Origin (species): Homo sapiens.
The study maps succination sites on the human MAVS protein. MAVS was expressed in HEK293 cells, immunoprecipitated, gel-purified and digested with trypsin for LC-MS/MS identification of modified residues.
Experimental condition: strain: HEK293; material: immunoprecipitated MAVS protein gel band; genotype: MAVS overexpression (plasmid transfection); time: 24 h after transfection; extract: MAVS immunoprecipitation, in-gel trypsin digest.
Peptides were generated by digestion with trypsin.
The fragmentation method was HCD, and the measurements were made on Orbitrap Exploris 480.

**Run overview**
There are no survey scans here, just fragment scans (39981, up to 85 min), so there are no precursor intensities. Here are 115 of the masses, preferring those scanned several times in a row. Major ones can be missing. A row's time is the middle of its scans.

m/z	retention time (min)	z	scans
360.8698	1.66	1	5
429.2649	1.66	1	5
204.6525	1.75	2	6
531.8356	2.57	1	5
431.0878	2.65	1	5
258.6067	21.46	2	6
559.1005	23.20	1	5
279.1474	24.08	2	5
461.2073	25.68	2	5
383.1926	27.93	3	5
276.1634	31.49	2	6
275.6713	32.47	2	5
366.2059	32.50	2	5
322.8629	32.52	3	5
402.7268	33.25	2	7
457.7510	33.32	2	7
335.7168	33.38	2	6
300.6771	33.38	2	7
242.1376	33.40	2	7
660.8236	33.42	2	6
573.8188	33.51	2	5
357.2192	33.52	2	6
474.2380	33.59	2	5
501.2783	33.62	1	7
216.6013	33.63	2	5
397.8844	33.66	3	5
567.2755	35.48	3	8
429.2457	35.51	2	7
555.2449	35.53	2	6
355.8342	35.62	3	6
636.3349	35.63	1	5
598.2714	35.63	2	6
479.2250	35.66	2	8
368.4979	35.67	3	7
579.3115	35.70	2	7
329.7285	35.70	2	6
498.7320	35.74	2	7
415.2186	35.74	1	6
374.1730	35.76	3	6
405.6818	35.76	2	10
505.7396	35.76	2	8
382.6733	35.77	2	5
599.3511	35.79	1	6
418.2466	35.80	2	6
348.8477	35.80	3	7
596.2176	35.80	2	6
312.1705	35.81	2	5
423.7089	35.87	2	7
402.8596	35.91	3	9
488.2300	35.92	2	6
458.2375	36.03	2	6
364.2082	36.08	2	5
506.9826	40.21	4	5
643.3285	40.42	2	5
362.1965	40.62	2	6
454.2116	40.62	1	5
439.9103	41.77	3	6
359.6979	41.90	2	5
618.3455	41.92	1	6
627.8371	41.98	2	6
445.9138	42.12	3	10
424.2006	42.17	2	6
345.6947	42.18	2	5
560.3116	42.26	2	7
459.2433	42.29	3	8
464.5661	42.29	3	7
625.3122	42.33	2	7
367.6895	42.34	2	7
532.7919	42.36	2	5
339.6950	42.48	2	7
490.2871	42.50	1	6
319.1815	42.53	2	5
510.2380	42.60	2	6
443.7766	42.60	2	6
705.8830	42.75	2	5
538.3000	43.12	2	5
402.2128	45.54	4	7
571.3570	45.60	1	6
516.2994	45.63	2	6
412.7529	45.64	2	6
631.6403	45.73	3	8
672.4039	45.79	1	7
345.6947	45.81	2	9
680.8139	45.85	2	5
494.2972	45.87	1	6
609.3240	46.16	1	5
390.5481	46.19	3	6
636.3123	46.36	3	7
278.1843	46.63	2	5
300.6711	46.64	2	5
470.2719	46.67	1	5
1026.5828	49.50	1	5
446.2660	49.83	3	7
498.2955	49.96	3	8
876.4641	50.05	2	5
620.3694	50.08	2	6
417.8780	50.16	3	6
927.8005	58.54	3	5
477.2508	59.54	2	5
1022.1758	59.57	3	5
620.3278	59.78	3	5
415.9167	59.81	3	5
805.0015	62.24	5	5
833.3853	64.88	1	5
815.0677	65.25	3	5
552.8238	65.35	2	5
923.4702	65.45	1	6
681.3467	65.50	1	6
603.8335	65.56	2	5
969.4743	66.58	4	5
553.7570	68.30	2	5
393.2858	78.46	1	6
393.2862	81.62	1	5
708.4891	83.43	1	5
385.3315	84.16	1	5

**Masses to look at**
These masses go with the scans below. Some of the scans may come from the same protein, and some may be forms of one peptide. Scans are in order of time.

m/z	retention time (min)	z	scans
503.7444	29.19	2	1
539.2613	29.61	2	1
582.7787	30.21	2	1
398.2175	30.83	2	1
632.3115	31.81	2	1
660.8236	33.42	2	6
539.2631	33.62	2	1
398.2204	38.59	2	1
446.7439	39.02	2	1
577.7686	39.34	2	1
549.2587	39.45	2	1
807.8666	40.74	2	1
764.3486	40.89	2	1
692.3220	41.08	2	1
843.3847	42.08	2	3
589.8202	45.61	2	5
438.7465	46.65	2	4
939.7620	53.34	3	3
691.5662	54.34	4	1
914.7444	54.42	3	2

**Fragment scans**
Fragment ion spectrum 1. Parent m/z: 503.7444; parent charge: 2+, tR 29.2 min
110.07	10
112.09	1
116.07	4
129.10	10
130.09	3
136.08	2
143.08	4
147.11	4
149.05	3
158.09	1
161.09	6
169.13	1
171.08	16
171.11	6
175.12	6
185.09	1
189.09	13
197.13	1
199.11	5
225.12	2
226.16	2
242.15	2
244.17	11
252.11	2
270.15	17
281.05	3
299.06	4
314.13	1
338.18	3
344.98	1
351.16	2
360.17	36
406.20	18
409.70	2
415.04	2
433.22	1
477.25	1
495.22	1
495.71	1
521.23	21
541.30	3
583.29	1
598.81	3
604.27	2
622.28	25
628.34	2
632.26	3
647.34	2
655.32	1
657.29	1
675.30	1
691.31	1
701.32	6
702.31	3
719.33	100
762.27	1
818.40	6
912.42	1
What each peak is: 175.12 [y(1)], 406.20 [y(4)], 521.23 [y(5)], 622.28 [y(6)], 719.33 [y(7)], 360.17 [y(7)^2], 818.40 [y(8)], 409.70 [y(8)^2], 189.09 [b(2)], 158.09 [y(1)-NH3], 604.27 [y(6)-H2O], 701.32 [y(7)-H2O], 702.31 [y(7)-NH3], 351.16 [y(7)-H2O^2], 171.08 [b(2)-H2O], 270.15 [b(3)-H2O], 161.09 [a(2)], 169.13 [internal VP-CO], 171.11 [internal PT-CO], 197.13 [internal VP], 199.11 [internal PT], 314.13 [internal PTD], 112.09 [imm R-NH3]
Suggested sequence: STVPTDGSSR
Estimated confidence: 99%

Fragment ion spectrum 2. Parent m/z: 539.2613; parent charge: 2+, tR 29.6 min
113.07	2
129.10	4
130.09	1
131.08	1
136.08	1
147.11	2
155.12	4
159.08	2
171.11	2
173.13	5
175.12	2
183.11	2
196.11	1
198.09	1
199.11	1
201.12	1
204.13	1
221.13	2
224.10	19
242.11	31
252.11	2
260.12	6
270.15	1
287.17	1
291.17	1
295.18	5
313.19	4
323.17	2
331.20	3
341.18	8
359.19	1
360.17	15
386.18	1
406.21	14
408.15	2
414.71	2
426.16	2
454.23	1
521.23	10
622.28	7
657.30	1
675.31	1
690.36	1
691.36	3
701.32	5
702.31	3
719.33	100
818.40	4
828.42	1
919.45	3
Relative to scan 1, this peptide measures about 71.03 Da heavier. Recurring here: that scan's y(1), y(4), y(5), y(6), y(7), y(7)^2 and y(8). Moved by the same mass: scan 1's b(2) to 260.12 (b(3) here).
What each peak is: 175.12 [y(1)], 406.21 [y(4)], 521.23 [y(5)], 622.28 [y(6)], 719.33 [y(7)], 360.17 [y(7)^2], 818.40 [y(8)], 919.45 [y(9)], 159.08 [b(2)], 260.12 [b(3)], 359.19 [b(4)], 701.32 [y(7)-H2O], 702.31 [y(7)-NH3], 242.11 [b(3)-H2O], 341.18 [b(4)-H2O], 131.08 [a(2)], 331.20 [a(4)], 171.11 [internal PT-CO], 173.13 [internal TV-CO], 183.11 [internal TV-H2O], 199.11 [internal PT], 201.12 [internal TV]
Suggested sequence: ASTVPTDGSSR
Estimated confidence: 99%

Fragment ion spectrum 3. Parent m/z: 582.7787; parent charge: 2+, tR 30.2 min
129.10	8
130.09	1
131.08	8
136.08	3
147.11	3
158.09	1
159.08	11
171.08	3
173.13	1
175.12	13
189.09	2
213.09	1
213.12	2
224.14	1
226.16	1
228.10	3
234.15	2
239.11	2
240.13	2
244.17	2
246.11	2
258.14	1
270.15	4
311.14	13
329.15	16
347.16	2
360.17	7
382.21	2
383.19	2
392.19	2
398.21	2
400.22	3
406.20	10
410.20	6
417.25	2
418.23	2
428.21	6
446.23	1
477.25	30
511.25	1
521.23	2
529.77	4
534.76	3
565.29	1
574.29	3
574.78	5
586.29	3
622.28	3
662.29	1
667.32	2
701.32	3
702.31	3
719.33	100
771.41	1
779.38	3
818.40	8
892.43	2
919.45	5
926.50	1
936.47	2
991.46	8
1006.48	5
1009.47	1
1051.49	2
Against scan 2, this peptide measures about 87.03 Da heavier. Recurring here: that scan's y(1), y(4), y(5), y(6), y(7), y(7)^2, y(8) and y(9). Moved by the same mass: scan 2's b(2) to 246.11 (b(3) here), b(3) to 347.16 (b(4) here), b(4) to 446.23 (b(5) here).
What each peak is: 175.12 [y(1)], 406.20 [y(4)], 521.23 [y(5)], 622.28 [y(6)], 719.33 [y(7)], 360.17 [y(7)^2], 818.40 [y(8)], 919.45 [y(9)], 1006.48 [y(10)], 159.08 [b(2)], 246.11 [b(3)], 347.16 [b(4)], 446.23 [b(5)], 158.09 [y(1)-NH3], 701.32 [y(7)-H2O], 702.31 [y(7)-NH3], 228.10 [b(3)-H2O], 329.15 [b(4)-H2O], 428.21 [b(5)-H2O], 131.08 [a(2)], 418.23 [a(5)], 171.08 [internal ST-H2O], 189.09 [internal ST]
Suggested sequence: SASTVPTDGSSR
Estimated confidence: 99%

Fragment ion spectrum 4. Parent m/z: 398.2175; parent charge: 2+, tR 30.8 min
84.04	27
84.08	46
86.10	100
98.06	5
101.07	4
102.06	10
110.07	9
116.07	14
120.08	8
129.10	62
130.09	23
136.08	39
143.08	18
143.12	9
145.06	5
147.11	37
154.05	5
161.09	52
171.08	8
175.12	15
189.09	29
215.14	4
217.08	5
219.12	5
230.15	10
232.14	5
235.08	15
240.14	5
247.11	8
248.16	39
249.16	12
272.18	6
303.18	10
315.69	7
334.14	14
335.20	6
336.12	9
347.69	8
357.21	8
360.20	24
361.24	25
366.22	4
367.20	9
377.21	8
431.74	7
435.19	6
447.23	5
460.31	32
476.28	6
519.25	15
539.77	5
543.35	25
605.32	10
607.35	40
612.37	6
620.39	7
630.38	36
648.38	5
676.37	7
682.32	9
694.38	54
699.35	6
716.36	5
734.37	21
What each peak is: 147.11 [y(1)], 248.16 [y(2)], 361.24 [y(3)], 460.31 [y(4)], 607.35 [y(5)], 694.38 [y(6)], 347.69 [y(6)^2], 189.09 [b(2)], 336.12 [b(3)], 435.19 [b(4)], 129.10 [y(1)-H2O], 130.09 [y(1)-NH3], 230.15 [y(2)-H2O], 543.35 [y(5)-CH4SO], 630.38 [y(6)-CH4SO], 676.37 [y(6)-H2O], 315.69 [y(6)-CH4SO^2], 171.08 [b(2)-H2O], 161.09 [a(2)], 366.22 [precursor-CH4SO^2], 215.14 [internal LT], 219.12 [internal M[+15.9949]V-CO], 235.08 [internal SM[+15.9949]], 247.11 [internal M[+15.9949]V], 334.14 [internal SM[+15.9949]V], 360.20 [internal M[+15.9949]VL], 447.23 [internal SM[+15.9949]VL], 84.08 [imm K-NH3], 86.10 [imm L/I]
Suggested sequence: TSM[+15.9949]VLTK
Estimated confidence: 99%

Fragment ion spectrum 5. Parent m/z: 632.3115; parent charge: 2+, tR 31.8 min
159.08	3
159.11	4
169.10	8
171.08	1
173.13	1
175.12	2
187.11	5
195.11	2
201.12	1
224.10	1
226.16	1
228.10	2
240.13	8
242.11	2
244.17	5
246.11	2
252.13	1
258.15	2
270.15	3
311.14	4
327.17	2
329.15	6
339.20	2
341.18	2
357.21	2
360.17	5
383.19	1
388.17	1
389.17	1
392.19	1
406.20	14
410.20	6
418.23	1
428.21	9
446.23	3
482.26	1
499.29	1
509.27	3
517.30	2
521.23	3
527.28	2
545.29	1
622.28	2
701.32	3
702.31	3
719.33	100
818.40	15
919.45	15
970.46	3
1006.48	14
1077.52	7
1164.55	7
Relative to scan 3, this peptide measures about 99.07 Da heavier. Shared peaks include that scan's y(4), y(5), y(6), y(7), y(7)^2, y(8), y(9) and y(10). Shifted by that mass: that scan's b(2) to 258.15 (b(3) here), b(4) to 446.23 (b(5) here), b(5) to 545.29 (b(6) here).
What each peak is: 175.12 [y(1)], 406.20 [y(4)], 521.23 [y(5)], 622.28 [y(6)], 719.33 [y(7)], 360.17 [y(7)^2], 818.40 [y(8)], 919.45 [y(9)], 1006.48 [y(10)], 1077.52 [y(11)], 1164.55 [y(12)], 187.11 [b(2)], 258.15 [b(3)], 446.23 [b(5)], 545.29 [b(6)], 701.32 [y(7)-H2O], 702.31 [y(7)-NH3], 169.10 [b(2)-H2O], 240.13 [b(3)-H2O], 327.17 [b(4)-H2O], 428.21 [b(5)-H2O], 527.28 [b(6)-H2O], 159.11 [a(2)], 418.23 [a(5)], 517.30 [a(6)], 159.08 [internal SA], 173.13 [internal TV-CO], 201.12 [internal TV], 228.10 [internal SAS-H2O], 246.11 [internal SAS]
Suggested sequence: VSASTVPTDGSSR
Estimated confidence: 99%

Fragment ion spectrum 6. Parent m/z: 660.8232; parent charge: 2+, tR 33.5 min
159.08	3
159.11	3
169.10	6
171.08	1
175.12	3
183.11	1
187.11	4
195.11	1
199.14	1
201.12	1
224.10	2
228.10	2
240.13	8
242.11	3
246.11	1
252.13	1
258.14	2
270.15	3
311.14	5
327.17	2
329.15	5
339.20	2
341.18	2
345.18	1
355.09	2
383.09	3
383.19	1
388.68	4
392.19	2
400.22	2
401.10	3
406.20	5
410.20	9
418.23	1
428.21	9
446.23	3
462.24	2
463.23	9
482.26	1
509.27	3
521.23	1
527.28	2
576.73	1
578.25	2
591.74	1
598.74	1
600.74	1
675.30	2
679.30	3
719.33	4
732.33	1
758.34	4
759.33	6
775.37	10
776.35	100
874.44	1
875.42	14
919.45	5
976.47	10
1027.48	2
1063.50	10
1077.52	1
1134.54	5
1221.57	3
What each peak is: 175.12 [y(1)], 406.20 [y(4)], 578.25 [y(5)], 679.30 [y(6)], 776.35 [y(7)], 388.68 [y(7)^2], 875.42 [y(8)], 976.47 [y(9)], 1063.50 [y(10)], 1134.54 [y(11)], 1221.57 [y(12)], 187.11 [b(2)], 258.14 [b(3)], 345.18 [b(4)], 446.23 [b(5)], 758.34 [y(7)-H2O], 759.33 [y(7)-NH3], 169.10 [b(2)-H2O], 240.13 [b(3)-H2O], 327.17 [b(4)-H2O], 428.21 [b(5)-H2O], 527.28 [b(6)-H2O], 159.11 [a(2)], 418.23 [a(5)], 159.08 [internal SA], 183.11 [internal TV-H2O], 201.12 [internal TV], 228.10 [internal SAS-H2O], 246.11 [internal SAS]
Suggested sequence: VSASTVPTD[+57.0215]GSSR
Estimated confidence: 45%
Close rivals: none of these [55%]

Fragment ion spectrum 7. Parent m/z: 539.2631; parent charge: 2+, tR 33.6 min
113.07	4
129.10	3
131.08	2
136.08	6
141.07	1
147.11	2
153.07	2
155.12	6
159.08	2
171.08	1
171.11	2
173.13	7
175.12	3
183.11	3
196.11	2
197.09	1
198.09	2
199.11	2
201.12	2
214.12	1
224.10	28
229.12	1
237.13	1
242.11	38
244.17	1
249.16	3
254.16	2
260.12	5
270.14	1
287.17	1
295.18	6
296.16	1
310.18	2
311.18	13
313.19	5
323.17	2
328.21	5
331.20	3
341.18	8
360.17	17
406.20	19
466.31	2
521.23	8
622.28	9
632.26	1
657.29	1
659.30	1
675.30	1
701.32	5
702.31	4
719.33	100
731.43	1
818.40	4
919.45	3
The same precursor as scan 2, but 4 min later. The peaks in common include that scan's y(1), y(4), y(5), y(6), y(7), y(7)^2, y(8) and y(9).
What each peak is: 175.12 [y(1)], 406.20 [y(4)], 521.23 [y(5)], 622.28 [y(6)], 719.33 [y(7)], 360.17 [y(7)^2], 818.40 [y(8)], 919.45 [y(9)], 159.08 [b(2)], 260.12 [b(3)], 701.32 [y(7)-H2O], 702.31 [y(7)-NH3], 141.07 [b(2)-H2O], 242.11 [b(3)-H2O], 341.18 [b(4)-H2O], 131.08 [a(2)], 171.11 [internal PT-CO], 173.13 [internal TV-CO], 183.11 [internal TV-H2O], 199.11 [internal PT], 201.12 [internal TV]
Suggested sequence: ASTVPTDGSSR
Estimated confidence: 99%

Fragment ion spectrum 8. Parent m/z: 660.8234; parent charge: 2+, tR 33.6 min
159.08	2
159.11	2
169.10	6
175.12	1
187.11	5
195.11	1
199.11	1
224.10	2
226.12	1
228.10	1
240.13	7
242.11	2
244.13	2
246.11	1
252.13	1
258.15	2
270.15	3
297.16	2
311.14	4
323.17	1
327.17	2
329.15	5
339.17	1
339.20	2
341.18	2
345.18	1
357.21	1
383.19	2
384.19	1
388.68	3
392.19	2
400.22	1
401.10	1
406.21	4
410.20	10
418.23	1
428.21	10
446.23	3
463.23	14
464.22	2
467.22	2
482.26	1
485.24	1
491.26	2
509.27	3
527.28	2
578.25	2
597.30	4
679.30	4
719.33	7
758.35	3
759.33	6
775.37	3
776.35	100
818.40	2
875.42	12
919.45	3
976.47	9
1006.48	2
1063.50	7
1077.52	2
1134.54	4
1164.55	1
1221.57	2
What each peak is: none
Suggested sequence: no reliable match

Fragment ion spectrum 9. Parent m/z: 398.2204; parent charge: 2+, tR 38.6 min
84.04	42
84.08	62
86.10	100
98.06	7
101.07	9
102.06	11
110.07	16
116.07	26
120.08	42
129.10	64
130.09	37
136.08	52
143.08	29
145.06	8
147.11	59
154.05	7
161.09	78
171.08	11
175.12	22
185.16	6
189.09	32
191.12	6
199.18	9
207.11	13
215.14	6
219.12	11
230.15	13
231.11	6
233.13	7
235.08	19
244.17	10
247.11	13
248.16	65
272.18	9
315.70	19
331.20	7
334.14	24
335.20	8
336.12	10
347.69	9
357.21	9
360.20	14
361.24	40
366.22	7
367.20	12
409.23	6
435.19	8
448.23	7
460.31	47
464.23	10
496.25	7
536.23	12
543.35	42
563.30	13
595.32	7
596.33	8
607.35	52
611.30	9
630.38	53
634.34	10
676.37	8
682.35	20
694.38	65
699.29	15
Same precursor as scan 4, but 8 min later. The peaks in common include scan 4's b(4), y(1), y(2), y(3), y(4), y(5), y(6) and y(6)^2.
What each peak is: 147.11 [y(1)], 248.16 [y(2)], 361.24 [y(3)], 460.31 [y(4)], 607.35 [y(5)], 694.38 [y(6)], 347.69 [y(6)^2], 189.09 [b(2)], 336.12 [b(3)], 435.19 [b(4)], 129.10 [y(1)-H2O], 130.09 [y(1)-NH3], 230.15 [y(2)-H2O], 543.35 [y(5)-CH4SO], 630.38 [y(6)-CH4SO], 676.37 [y(6)-H2O], 315.70 [y(6)-CH4SO^2], 171.08 [b(2)-H2O], 161.09 [a(2)], 366.22 [precursor-CH4SO^2], 215.14 [internal LT], 219.12 [internal M[+15.9949]V-CO], 235.08 [internal SM[+15.9949]], 247.11 [internal M[+15.9949]V], 334.14 [internal SM[+15.9949]V], 360.20 [internal M[+15.9949]VL], 84.08 [imm K-NH3], 86.10 [imm L/I]
Suggested sequence: TSM[+15.9949]VLTK
Estimated confidence: 90%

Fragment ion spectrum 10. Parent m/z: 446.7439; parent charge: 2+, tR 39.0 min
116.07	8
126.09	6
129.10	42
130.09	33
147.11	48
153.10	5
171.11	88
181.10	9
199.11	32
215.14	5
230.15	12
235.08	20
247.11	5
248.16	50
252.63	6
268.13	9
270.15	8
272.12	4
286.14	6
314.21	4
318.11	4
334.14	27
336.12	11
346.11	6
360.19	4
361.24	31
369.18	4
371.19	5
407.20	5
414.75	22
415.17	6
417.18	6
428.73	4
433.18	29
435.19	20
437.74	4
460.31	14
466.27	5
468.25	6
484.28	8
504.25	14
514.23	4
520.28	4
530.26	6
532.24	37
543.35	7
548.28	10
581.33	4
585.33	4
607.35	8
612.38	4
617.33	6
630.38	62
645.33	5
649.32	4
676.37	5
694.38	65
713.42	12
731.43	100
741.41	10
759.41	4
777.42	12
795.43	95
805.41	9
Against scan 9, the neutral mass is about 97.05 Da heavier. Shared peaks include scan 9's y(1), y(2), y(3), y(4), y(5) and y(6). Shifted by that mass: scan 9's b(2) to 286.14 (b(3) here), b(3) to 433.18 (b(4) here), b(4) to 532.24 (b(5) here).
What each peak is: 147.11 [y(1)], 248.16 [y(2)], 361.24 [y(3)], 460.31 [y(4)], 607.35 [y(5)], 694.38 [y(6)], 795.43 [y(7)], 199.11 [b(2)], 286.14 [b(3)], 433.18 [b(4)], 532.24 [b(5)], 645.33 [b(6)], 129.10 [y(1)-H2O], 130.09 [y(1)-NH3], 230.15 [y(2)-H2O], 543.35 [y(5)-CH4SO], 630.38 [y(6)-CH4SO], 676.37 [y(6)-H2O], 731.43 [y(7)-CH4SO], 777.42 [y(7)-H2O], 181.10 [b(2)-H2O], 268.13 [b(3)-H2O], 369.18 [b(4)-CH4SO], 415.17 [b(4)-H2O], 468.25 [b(5)-CH4SO], 514.23 [b(5)-H2O], 581.33 [b(6)-CH4SO], 171.11 [a(2)], 504.25 [a(5)], 617.33 [a(6)], 414.75 [precursor-CH4SO^2], 437.74 [precursor-H2O^2], 215.14 [internal LT], 235.08 [internal SM[+15.9949]], 247.11 [internal M[+15.9949]V], 314.21 [internal VLT], 318.11 [internal TSM[+15.9949]-H2O], 334.14 [internal SM[+15.9949]V], 336.12 [internal TSM[+15.9949]], 360.19 [internal M[+15.9949]VL], 435.19 [internal TSM[+15.9949]V]
Suggested sequence: PTSM[+15.9949]VLTK
Estimated confidence: 99%

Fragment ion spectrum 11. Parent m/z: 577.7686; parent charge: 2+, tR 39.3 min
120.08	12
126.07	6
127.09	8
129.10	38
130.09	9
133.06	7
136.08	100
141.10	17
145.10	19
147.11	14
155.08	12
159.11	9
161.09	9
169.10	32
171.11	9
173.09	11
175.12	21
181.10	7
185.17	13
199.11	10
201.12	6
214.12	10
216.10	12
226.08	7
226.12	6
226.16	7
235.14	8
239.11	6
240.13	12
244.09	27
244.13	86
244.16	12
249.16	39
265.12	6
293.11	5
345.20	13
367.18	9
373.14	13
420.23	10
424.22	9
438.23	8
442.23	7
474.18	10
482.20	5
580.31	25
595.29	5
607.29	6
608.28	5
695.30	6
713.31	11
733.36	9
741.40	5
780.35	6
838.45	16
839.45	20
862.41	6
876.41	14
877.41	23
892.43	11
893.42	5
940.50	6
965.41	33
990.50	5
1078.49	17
What each peak is: 244.13 [y(3)], 442.23 [y(5)], 244.09 [b(2)], 373.14 [b(3)], 474.18 [b(4)], 713.31 [b(7)], 226.12 [y(3)-H2O], 424.22 [y(5)-H2O], 226.08 [b(2)-H2O], 695.30 [b(7)-H2O], 216.10 [a(2)], 240.13 [internal PAA], 438.23 [internal PAAPT]
Suggested sequence: NEETPAAPTPAG
Estimated confidence: 85%
Close rivals: none of these [15%]

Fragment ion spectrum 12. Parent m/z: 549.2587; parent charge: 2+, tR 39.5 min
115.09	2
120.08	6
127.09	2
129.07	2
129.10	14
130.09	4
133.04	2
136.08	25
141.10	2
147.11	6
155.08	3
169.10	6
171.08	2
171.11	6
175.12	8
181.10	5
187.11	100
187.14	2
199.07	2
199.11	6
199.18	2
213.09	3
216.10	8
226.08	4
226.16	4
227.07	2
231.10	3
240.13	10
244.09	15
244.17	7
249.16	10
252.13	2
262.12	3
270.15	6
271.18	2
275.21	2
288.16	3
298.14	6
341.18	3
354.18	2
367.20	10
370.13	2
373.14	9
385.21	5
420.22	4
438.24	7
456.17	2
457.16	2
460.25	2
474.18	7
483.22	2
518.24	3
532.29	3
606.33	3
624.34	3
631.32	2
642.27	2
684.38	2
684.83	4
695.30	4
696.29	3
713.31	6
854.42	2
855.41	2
Against scan 11, the neutral mass is about 57.02 Da lighter. Recurring here: that scan's b(2), b(3), b(4) and b(7). Moved by the same mass: scan 11's y(3) to 187.11 (y(2) here), y(5) to 385.21 (y(4) here).
What each peak is: 187.11 [y(2)], 288.16 [y(3)], 385.21 [y(4)], 624.34 [y(7)], 244.09 [b(2)], 373.14 [b(3)], 474.18 [b(4)], 642.27 [b(6)], 713.31 [b(7)], 169.10 [y(2)-H2O], 270.15 [y(3)-H2O], 367.20 [y(4)-H2O], 438.24 [y(5)-H2O], 606.33 [y(7)-H2O], 226.08 [b(2)-H2O], 227.07 [b(2)-NH3], 456.17 [b(4)-H2O], 457.16 [b(4)-NH3], 695.30 [b(7)-H2O], 696.29 [b(7)-NH3], 216.10 [a(2)], 171.11 [internal TP-CO], 181.10 [internal TP-H2O], 199.11 [internal TP], 213.09 [internal ET-H2O], 231.10 [internal ET], 240.13 [internal PAA], 341.18 [internal TPAA]
Suggested sequence: NEETPAAPTPA
Estimated confidence: 99%

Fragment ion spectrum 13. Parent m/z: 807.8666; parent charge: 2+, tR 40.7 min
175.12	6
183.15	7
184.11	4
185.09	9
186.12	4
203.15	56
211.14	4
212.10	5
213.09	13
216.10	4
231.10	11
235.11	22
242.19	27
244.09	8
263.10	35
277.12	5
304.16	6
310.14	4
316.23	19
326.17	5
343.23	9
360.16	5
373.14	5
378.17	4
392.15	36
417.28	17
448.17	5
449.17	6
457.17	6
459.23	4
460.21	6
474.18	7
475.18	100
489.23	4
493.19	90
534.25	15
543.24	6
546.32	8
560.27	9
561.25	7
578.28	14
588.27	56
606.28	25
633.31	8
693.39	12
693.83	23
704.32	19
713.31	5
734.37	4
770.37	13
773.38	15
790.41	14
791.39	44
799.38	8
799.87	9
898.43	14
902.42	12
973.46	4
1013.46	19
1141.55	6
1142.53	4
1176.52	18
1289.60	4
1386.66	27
Against scan 11, the neutral mass is about 460.20 Da heavier. Shared peaks include scan 11's b(2), b(3), b(4) and b(7). Moved by the same mass: scan 11's y(3) to 704.32 (y(9) here), y(5) to 902.42 (y(11) here).
What each peak is: 704.32 [y(9)], 902.42 [y(11)], 973.46 [y(12)], 1141.55 [y(14)], 244.09 [b(2)], 373.14 [b(3)], 474.18 [b(4)], 713.31 [b(7)], 216.10 [a(2)]
Suggested sequence: NEETPAAPTPAGATGGSS
Estimated confidence: 75%
Close rivals: none of these [25%]

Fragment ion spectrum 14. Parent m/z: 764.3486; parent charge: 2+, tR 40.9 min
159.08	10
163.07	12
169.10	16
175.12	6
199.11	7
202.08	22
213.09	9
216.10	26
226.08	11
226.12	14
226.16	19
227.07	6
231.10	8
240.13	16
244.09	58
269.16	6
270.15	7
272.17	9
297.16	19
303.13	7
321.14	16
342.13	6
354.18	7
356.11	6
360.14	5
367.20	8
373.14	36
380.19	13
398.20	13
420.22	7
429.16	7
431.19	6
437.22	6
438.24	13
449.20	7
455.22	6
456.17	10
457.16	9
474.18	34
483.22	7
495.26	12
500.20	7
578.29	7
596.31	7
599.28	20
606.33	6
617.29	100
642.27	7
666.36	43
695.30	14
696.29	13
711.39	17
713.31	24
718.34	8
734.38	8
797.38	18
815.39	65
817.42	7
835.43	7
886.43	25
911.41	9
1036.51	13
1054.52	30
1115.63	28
Relative to scan 11, the neutral mass is about 373.16 Da heavier. Recurring here: scan 11's b(2), b(3), b(4) and b(7). Moved by the same mass: that scan's y(3) to 617.29 (y(8) here), y(5) to 815.39 (y(10) here).
What each peak is: 163.07 [y(2)], 321.14 [y(4)], 449.20 [y(6)], 617.29 [y(8)], 718.34 [y(9)], 815.39 [y(10)], 886.43 [y(11)], 1054.52 [y(13)], 244.09 [b(2)], 373.14 [b(3)], 474.18 [b(4)], 642.27 [b(6)], 713.31 [b(7)], 911.41 [b(9)], 202.08 [y(3)-H2O], 303.13 [y(4)-H2O], 431.19 [y(6)-H2O], 599.28 [y(8)-H2O], 797.38 [y(10)-H2O], 1036.51 [y(13)-H2O], 226.08 [b(2)-H2O], 227.07 [b(2)-NH3], 356.11 [b(3)-NH3], 456.17 [b(4)-H2O], 457.16 [b(4)-NH3], 695.30 [b(7)-H2O], 696.29 [b(7)-NH3], 216.10 [a(2)], 159.08 [internal TG], 169.10 [internal PA], 199.11 [internal TP], 213.09 [internal ET-H2O], 226.12 [internal PAG], 231.10 [internal ET], 240.13 [internal PAA], 270.15 [internal TPA], 297.16 [internal PAGA], 342.13 [internal EET-H2O], 360.14 [internal EET], 367.20 [internal APTP], 398.20 [internal PAGAT], 438.24 [internal PAAPT], 455.22 [internal PAGATG], 495.26 [internal PTPAGA]
Suggested sequence: NEETPAAPTPAGATGGS
Estimated confidence: 99%

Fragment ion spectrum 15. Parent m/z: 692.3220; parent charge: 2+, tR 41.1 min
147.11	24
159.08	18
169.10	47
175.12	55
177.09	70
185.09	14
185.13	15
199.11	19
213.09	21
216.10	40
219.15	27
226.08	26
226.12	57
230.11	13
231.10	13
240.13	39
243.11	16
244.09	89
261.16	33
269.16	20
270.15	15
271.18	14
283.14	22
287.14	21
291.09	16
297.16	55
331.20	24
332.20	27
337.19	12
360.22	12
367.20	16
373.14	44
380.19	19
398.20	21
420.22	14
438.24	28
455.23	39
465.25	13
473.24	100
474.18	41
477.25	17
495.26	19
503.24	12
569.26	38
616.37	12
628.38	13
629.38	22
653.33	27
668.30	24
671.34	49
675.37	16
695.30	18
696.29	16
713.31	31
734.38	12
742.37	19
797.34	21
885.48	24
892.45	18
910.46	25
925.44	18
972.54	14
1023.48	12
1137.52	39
Compared with scan 14, this peptide measures about 144.05 Da lighter. Shared peaks include that scan's b(2), b(3), b(4) and b(7). Shifted by that mass: scan 14's y(4) to 177.09 (y(2) here), y(8) to 473.24 (y(6) here), y(10) to 671.34 (y(8) here), y(11) to 742.37 (y(9) here), y(13) to 910.46 (y(11) here).
What each peak is: 177.09 [y(2)], 473.24 [y(6)], 671.34 [y(8)], 742.37 [y(9)], 910.46 [y(11)], 244.09 [b(2)], 373.14 [b(3)], 474.18 [b(4)], 713.31 [b(7)], 159.08 [y(2)-H2O], 230.11 [y(3)-H2O], 287.14 [y(4)-H2O], 455.23 [y(6)-H2O], 653.33 [y(8)-H2O], 892.45 [y(11)-H2O], 226.08 [b(2)-H2O], 695.30 [b(7)-H2O], 696.29 [b(7)-NH3], 216.10 [a(2)], 169.10 [internal PA], 199.11 [internal TP], 213.09 [internal ET-H2O], 226.12 [internal PAG], 231.10 [internal ET], 240.13 [internal PAA], 270.15 [internal TPA], 297.16 [internal PAGA], 337.19 [internal PAAP], 367.20 [internal APTP], 398.20 [internal PAGAT], 438.24 [internal PAAPT], 495.26 [internal PTPAGA]
Suggested sequence: NEETPAAPTPAGATG
Estimated confidence: 99%

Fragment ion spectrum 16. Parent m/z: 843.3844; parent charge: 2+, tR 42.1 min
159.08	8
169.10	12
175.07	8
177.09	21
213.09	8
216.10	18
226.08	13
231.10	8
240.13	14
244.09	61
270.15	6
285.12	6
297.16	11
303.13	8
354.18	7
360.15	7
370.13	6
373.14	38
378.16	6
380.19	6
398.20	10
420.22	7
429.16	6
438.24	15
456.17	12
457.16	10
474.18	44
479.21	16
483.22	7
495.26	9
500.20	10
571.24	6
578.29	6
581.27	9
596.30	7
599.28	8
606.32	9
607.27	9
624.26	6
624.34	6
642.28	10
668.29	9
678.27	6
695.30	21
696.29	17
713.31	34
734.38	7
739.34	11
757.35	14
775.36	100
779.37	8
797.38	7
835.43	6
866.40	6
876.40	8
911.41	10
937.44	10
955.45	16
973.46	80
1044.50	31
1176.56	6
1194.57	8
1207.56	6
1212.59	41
Relative to scan 14, this peptide measures about 158.07 Da heavier. The peaks in common include scan 14's b(2), b(3), b(4), b(6), b(7) and b(9). Shifted by that mass: scan 14's y(4) to 479.21 (y(6) here), y(6) to 607.27 (y(8) here), y(8) to 775.36 (y(10) here), y(9) to 876.40 (y(11) here), y(10) to 973.46 (y(12) here).
What each peak is: 177.09 [y(2)], 378.16 [y(5)], 479.21 [y(6)], 607.27 [y(8)], 775.36 [y(10)], 876.40 [y(11)], 973.46 [y(12)], 1044.50 [y(13)], 1212.59 [y(15)], 244.09 [b(2)], 373.14 [b(3)], 474.18 [b(4)], 571.24 [b(5)], 642.28 [b(6)], 713.31 [b(7)], 911.41 [b(9)], 1207.56 [b(13)], 159.08 [y(2)-H2O], 303.13 [y(4)-H2O], 757.35 [y(10)-H2O], 955.45 [y(12)-H2O], 1194.57 [y(15)-H2O], 226.08 [b(2)-H2O], 456.17 [b(4)-H2O], 457.16 [b(4)-NH3], 624.26 [b(6)-H2O], 695.30 [b(7)-H2O], 696.29 [b(7)-NH3], 216.10 [a(2)], 169.10 [internal PA], 175.07 [internal SS], 213.09 [internal ET-H2O], 231.10 [internal ET], 240.13 [internal PAA], 270.15 [internal TPA], 297.16 [internal PAGA], 398.20 [internal PAGAT], 438.24 [internal PAAPT], 495.26 [internal PTPAGA]
Suggested sequence: NEETPAAPTPAGATGGSSA
Estimated confidence: 99%

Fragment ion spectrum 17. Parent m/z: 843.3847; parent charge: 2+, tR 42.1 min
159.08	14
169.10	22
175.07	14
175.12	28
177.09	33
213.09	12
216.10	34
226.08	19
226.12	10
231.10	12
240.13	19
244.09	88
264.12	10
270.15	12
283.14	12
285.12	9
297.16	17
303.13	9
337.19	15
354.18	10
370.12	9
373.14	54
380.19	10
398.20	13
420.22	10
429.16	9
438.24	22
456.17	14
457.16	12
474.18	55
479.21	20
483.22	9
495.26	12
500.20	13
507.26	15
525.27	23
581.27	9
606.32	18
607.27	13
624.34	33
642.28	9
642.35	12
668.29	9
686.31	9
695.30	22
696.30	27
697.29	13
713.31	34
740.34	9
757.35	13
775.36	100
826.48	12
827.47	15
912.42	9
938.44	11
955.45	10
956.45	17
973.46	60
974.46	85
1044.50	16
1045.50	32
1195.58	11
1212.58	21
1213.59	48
Same precursor as scan 16 and at about the same time. The peaks in common include scan 16's b(7), y(2), y(6), y(8), y(10), y(12), y(13) and y(15).
What each peak is: 177.09 [y(2)], 264.12 [y(3)], 479.21 [y(6)], 607.27 [y(8)], 775.36 [y(10)], 973.46 [y(12)], 1044.50 [y(13)], 1212.58 [y(15)], 244.09 [b(2)], 373.14 [b(3)], 474.18 [b(4)], 642.28 [b(6)], 713.31 [b(7)], 159.08 [y(2)-H2O], 303.13 [y(4)-H2O], 757.35 [y(10)-H2O], 955.45 [y(12)-H2O], 226.08 [b(2)-H2O], 456.17 [b(4)-H2O], 457.16 [b(4)-NH3], 695.30 [b(7)-H2O], 216.10 [a(2)], 169.10 [internal PA], 175.07 [internal SS], 213.09 [internal ET-H2O], 226.12 [internal PAG], 231.10 [internal ET], 240.13 [internal PAA], 270.15 [internal TPA], 297.16 [internal PAGA], 337.19 [internal PAAP], 398.20 [internal PAGAT], 438.24 [internal PAAPT], 495.26 [internal PTPAGA]
Suggested sequence: NEETPAAPTPAGATGGSSA
Estimated confidence: 99%

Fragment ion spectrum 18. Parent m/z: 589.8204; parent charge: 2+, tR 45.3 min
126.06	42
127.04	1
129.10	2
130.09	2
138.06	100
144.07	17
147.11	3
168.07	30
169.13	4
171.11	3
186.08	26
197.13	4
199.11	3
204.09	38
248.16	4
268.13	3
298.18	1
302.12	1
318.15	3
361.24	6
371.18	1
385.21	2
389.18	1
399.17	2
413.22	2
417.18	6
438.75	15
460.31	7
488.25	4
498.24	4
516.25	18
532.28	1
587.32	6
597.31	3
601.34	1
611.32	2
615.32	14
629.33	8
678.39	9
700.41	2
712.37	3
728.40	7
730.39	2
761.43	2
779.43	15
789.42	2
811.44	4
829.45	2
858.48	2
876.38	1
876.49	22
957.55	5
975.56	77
What each peak is: 147.11 [y(1)], 248.16 [y(2)], 361.24 [y(3)], 460.31 [y(4)], 678.39 [y(6)], 779.43 [y(7)], 876.49 [y(8)], 438.75 [y(8)^2], 197.13 [b(2)], 298.18 [b(3)], 385.21 [b(4)], 516.25 [b(5)], 615.32 [b(6)], 728.40 [b(7)], 829.45 [b(8)], 129.10 [y(1)-H2O], 130.09 [y(1)-NH3], 761.43 [y(7)-H2O], 858.48 [y(8)-H2O], 498.24 [b(5)-H2O], 597.31 [b(6)-H2O], 811.44 [b(8)-H2O], 169.13 [a(2)], 587.32 [a(6)], 700.41 [a(7)], 138.06 [HexNAc fragment oxonium], 144.07 [HexNAc fragment oxonium], 168.07 [HexNAc-2H2O oxonium], 186.08 [HexNAc-H2O oxonium], 204.09 [HexNAc oxonium], 975.56 [Y0], 171.11 [internal PT-CO], 199.11 [internal PT], 318.15 [internal SMV], 417.18 [internal PTSM], 629.33 [internal PTSMVL]
Suggested sequence: VPTSMVLTK + O-linked sugar of composition HexNAc1 (+203.079 Da) (site open)
Estimated confidence: 90%

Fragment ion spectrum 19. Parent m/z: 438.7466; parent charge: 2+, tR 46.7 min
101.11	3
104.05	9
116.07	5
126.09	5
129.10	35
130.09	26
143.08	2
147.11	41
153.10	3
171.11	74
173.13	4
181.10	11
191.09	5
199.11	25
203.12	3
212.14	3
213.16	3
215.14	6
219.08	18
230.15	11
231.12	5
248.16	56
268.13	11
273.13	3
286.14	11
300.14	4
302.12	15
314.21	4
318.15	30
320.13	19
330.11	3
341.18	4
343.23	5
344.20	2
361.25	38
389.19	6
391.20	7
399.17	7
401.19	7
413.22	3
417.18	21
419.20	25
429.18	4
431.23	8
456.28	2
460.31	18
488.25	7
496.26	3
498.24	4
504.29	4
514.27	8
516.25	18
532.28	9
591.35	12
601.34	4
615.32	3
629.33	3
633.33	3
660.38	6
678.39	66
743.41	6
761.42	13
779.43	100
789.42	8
Relative to scan 10, the neutral mass is about 15.99 Da lighter. Shared peaks include scan 10's b(2), b(3), y(1), y(2), y(3) and y(4). Moved by the same mass: scan 10's b(4) to 417.18, b(5) to 516.25, b(6) to 629.33, y(5) to 591.35, y(6) to 678.39.
What each peak is: 147.11 [y(1)], 248.16 [y(2)], 361.25 [y(3)], 460.31 [y(4)], 591.35 [y(5)], 678.39 [y(6)], 779.43 [y(7)], 199.11 [b(2)], 286.14 [b(3)], 417.18 [b(4)], 516.25 [b(5)], 629.33 [b(6)], 129.10 [y(1)-H2O], 130.09 [y(1)-NH3], 230.15 [y(2)-H2O], 343.23 [y(3)-H2O], 660.38 [y(6)-H2O], 761.42 [y(7)-H2O], 181.10 [b(2)-H2O], 268.13 [b(3)-H2O], 399.17 [b(4)-H2O], 498.24 [b(5)-H2O], 171.11 [a(2)], 389.19 [a(4)], 488.25 [a(5)], 601.34 [a(6)], 191.09 [internal SM-CO], 203.12 [internal MV-CO], 213.16 [internal VL], 215.14 [internal LT], 219.08 [internal SM], 231.12 [internal MV], 300.14 [internal SMV-H2O], 302.12 [internal TSM-H2O], 314.21 [internal VLT], 318.15 [internal SMV], 320.13 [internal TSM], 344.20 [internal MVL], 419.20 [internal TSMV], 431.23 [internal SMVL], 101.11 [imm K], 104.05 [imm M]
Suggested sequence: PTSMVLTK
Estimated confidence: 99%

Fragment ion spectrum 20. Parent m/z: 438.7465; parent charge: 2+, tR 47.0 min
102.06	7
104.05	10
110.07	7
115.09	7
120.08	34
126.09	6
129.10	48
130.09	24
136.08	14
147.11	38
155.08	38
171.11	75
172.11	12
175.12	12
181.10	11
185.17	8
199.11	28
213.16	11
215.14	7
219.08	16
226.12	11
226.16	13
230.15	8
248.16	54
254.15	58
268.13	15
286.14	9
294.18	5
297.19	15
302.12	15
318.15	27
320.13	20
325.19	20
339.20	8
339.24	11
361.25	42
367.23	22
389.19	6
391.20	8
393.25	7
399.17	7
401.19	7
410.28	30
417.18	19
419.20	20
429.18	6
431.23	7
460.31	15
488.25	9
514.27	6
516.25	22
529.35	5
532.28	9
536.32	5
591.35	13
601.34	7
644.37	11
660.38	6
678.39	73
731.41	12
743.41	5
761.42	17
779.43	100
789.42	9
Same precursor as scan 19 and at about the same time. Recurring here: that scan's b(5), y(1), y(2), y(3), y(4), y(5), y(6) and y(7).
What each peak is: 147.11 [y(1)], 248.16 [y(2)], 361.25 [y(3)], 460.31 [y(4)], 591.35 [y(5)], 678.39 [y(6)], 779.43 [y(7)], 199.11 [b(2)], 286.14 [b(3)], 417.18 [b(4)], 516.25 [b(5)], 129.10 [y(1)-H2O], 130.09 [y(1)-NH3], 230.15 [y(2)-H2O], 660.38 [y(6)-H2O], 761.42 [y(7)-H2O], 181.10 [b(2)-H2O], 268.13 [b(3)-H2O], 399.17 [b(4)-H2O], 171.11 [a(2)], 389.19 [a(4)], 488.25 [a(5)], 185.17 [internal VL-CO], 213.16 [internal VL], 215.14 [internal LT], 219.08 [internal SM], 302.12 [internal TSM-H2O], 318.15 [internal SMV], 320.13 [internal TSM], 419.20 [internal TSMV], 431.23 [internal SMVL], 104.05 [imm M]
Suggested sequence: PTSMVLTK
Estimated confidence: 99%

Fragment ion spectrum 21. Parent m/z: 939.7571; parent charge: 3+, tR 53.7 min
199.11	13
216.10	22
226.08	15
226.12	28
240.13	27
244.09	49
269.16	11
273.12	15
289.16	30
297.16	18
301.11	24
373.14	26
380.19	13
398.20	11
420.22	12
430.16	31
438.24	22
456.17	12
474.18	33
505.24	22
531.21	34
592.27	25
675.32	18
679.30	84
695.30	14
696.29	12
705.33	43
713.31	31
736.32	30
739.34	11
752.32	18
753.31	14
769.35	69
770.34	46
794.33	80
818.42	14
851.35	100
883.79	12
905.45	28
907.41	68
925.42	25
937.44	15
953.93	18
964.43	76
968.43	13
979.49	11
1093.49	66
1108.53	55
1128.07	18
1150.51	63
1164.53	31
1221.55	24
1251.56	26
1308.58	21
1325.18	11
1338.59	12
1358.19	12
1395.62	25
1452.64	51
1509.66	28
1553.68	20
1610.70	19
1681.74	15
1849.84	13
What each peak is: none
Suggested sequence: none found

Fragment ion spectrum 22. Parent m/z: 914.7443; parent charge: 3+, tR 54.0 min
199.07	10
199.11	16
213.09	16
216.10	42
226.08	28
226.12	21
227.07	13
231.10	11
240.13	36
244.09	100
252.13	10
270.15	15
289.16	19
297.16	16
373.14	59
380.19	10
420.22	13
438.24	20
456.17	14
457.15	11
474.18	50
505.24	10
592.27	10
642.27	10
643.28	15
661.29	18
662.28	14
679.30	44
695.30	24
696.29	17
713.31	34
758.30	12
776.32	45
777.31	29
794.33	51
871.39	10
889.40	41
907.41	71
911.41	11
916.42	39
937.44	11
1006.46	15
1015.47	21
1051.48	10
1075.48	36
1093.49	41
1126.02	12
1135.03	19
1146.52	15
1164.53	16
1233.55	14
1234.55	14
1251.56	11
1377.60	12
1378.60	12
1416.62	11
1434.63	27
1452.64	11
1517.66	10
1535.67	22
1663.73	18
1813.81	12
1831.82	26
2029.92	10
What each peak is: none
Suggested sequence: unidentified

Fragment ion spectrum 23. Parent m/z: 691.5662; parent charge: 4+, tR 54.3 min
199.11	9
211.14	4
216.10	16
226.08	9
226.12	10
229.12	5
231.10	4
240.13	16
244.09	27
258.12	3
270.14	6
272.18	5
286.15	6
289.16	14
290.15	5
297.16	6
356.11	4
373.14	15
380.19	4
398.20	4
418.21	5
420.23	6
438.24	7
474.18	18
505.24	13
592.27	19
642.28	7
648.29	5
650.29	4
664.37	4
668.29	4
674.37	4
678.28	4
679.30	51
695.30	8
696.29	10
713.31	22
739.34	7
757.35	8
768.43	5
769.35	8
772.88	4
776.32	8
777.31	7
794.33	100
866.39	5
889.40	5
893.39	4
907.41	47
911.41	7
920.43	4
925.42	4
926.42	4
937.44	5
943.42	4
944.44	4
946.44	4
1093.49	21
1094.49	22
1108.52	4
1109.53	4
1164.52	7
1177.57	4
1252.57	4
What each peak is: 289.16 [y(2)], 418.21 [y(3)], 505.24 [y(4)], 592.27 [y(5)], 679.30 [y(6)], 794.33 [y(7)], 907.41 [y(8)], 1093.49 [y(9)], 1164.52 [y(10)], 925.42 [y(19)^2], 244.09 [b(2)], 373.14 [b(3)], 474.18 [b(4)], 642.28 [b(6)], 713.31 [b(7)], 911.41 [b(9)], 776.32 [y(7)-H2O], 777.31 [y(7)-NH3], 889.40 [y(8)-H2O], 226.08 [b(2)-H2O], 356.11 [b(3)-NH3], 695.30 [b(7)-H2O], 696.29 [b(7)-NH3], 893.39 [b(9)-H2O], 216.10 [a(2)], 199.11 [internal TP], 226.12 [internal PAG], 229.12 [internal LD], 231.10 [internal ET], 240.13 [internal PAA], 258.12 [internal AW], 270.14 [internal TPA], 297.16 [internal PAGA], 398.20 [internal PAGAT], 438.24 [internal PAAPT], 1094.49 [y(9) 13C]
Suggested sequence: NEETPAAPTPAGATGGSSAWLDSSSENR via the M+3 peak
Estimated confidence: 99%

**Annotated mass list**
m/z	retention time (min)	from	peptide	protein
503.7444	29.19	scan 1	STVPTDGSSR	MAVS
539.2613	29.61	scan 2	ASTVPTDGSSR	MAVS
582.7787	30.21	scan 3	SASTVPTDGSSR	MAVS
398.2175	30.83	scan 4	TSM[+15.9949]VLTK	MAVS
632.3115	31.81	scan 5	VSASTVPTDGSSR	MAVS
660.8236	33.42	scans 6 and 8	VSASTVPTD[+57.0215]GSSR (only a guess)	MAVS, if the peptide is right
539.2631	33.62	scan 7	ASTVPTDGSSR	MAVS
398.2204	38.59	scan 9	TSM[+15.9949]VLTK	MAVS
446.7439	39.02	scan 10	PTSM[+15.9949]VLTK	MAVS
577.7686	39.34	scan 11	NEETPAAPTPAG	MAVS
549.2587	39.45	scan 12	NEETPAAPTPA	MAVS
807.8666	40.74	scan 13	NEETPAAPTPAGATGGSS (uncertain)	MAVS, if the peptide is right
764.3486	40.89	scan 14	NEETPAAPTPAGATGGS	MAVS
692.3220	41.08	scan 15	NEETPAAPTPAGATG	MAVS
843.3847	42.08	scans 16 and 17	NEETPAAPTPAGATGGSSA	MAVS
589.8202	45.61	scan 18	VPTSMVLTK + O-linked sugar of composition HexNAc1 (+203.079 Da) (site open)	MAVS
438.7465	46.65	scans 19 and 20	PTSMVLTK	MAVS
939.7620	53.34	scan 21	unassigned	-
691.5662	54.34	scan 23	NEETPAAPTPAGATGGSSAWLDSSSENR via the M+3 peak	MAVS
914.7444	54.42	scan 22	unassigned	-

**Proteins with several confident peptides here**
- Scans 1, 2, 3, 4, 5, 7, 9, 10, 11, 12, 14, 15, 16, 17, 18, 19, 20 and 23: 13 peptides of Mitochondrial antiviral-signaling protein (MAVS, Q7Z434). These scans cover residues 363-412 of its 540 residues. Scans 6 and 13 may belong here too.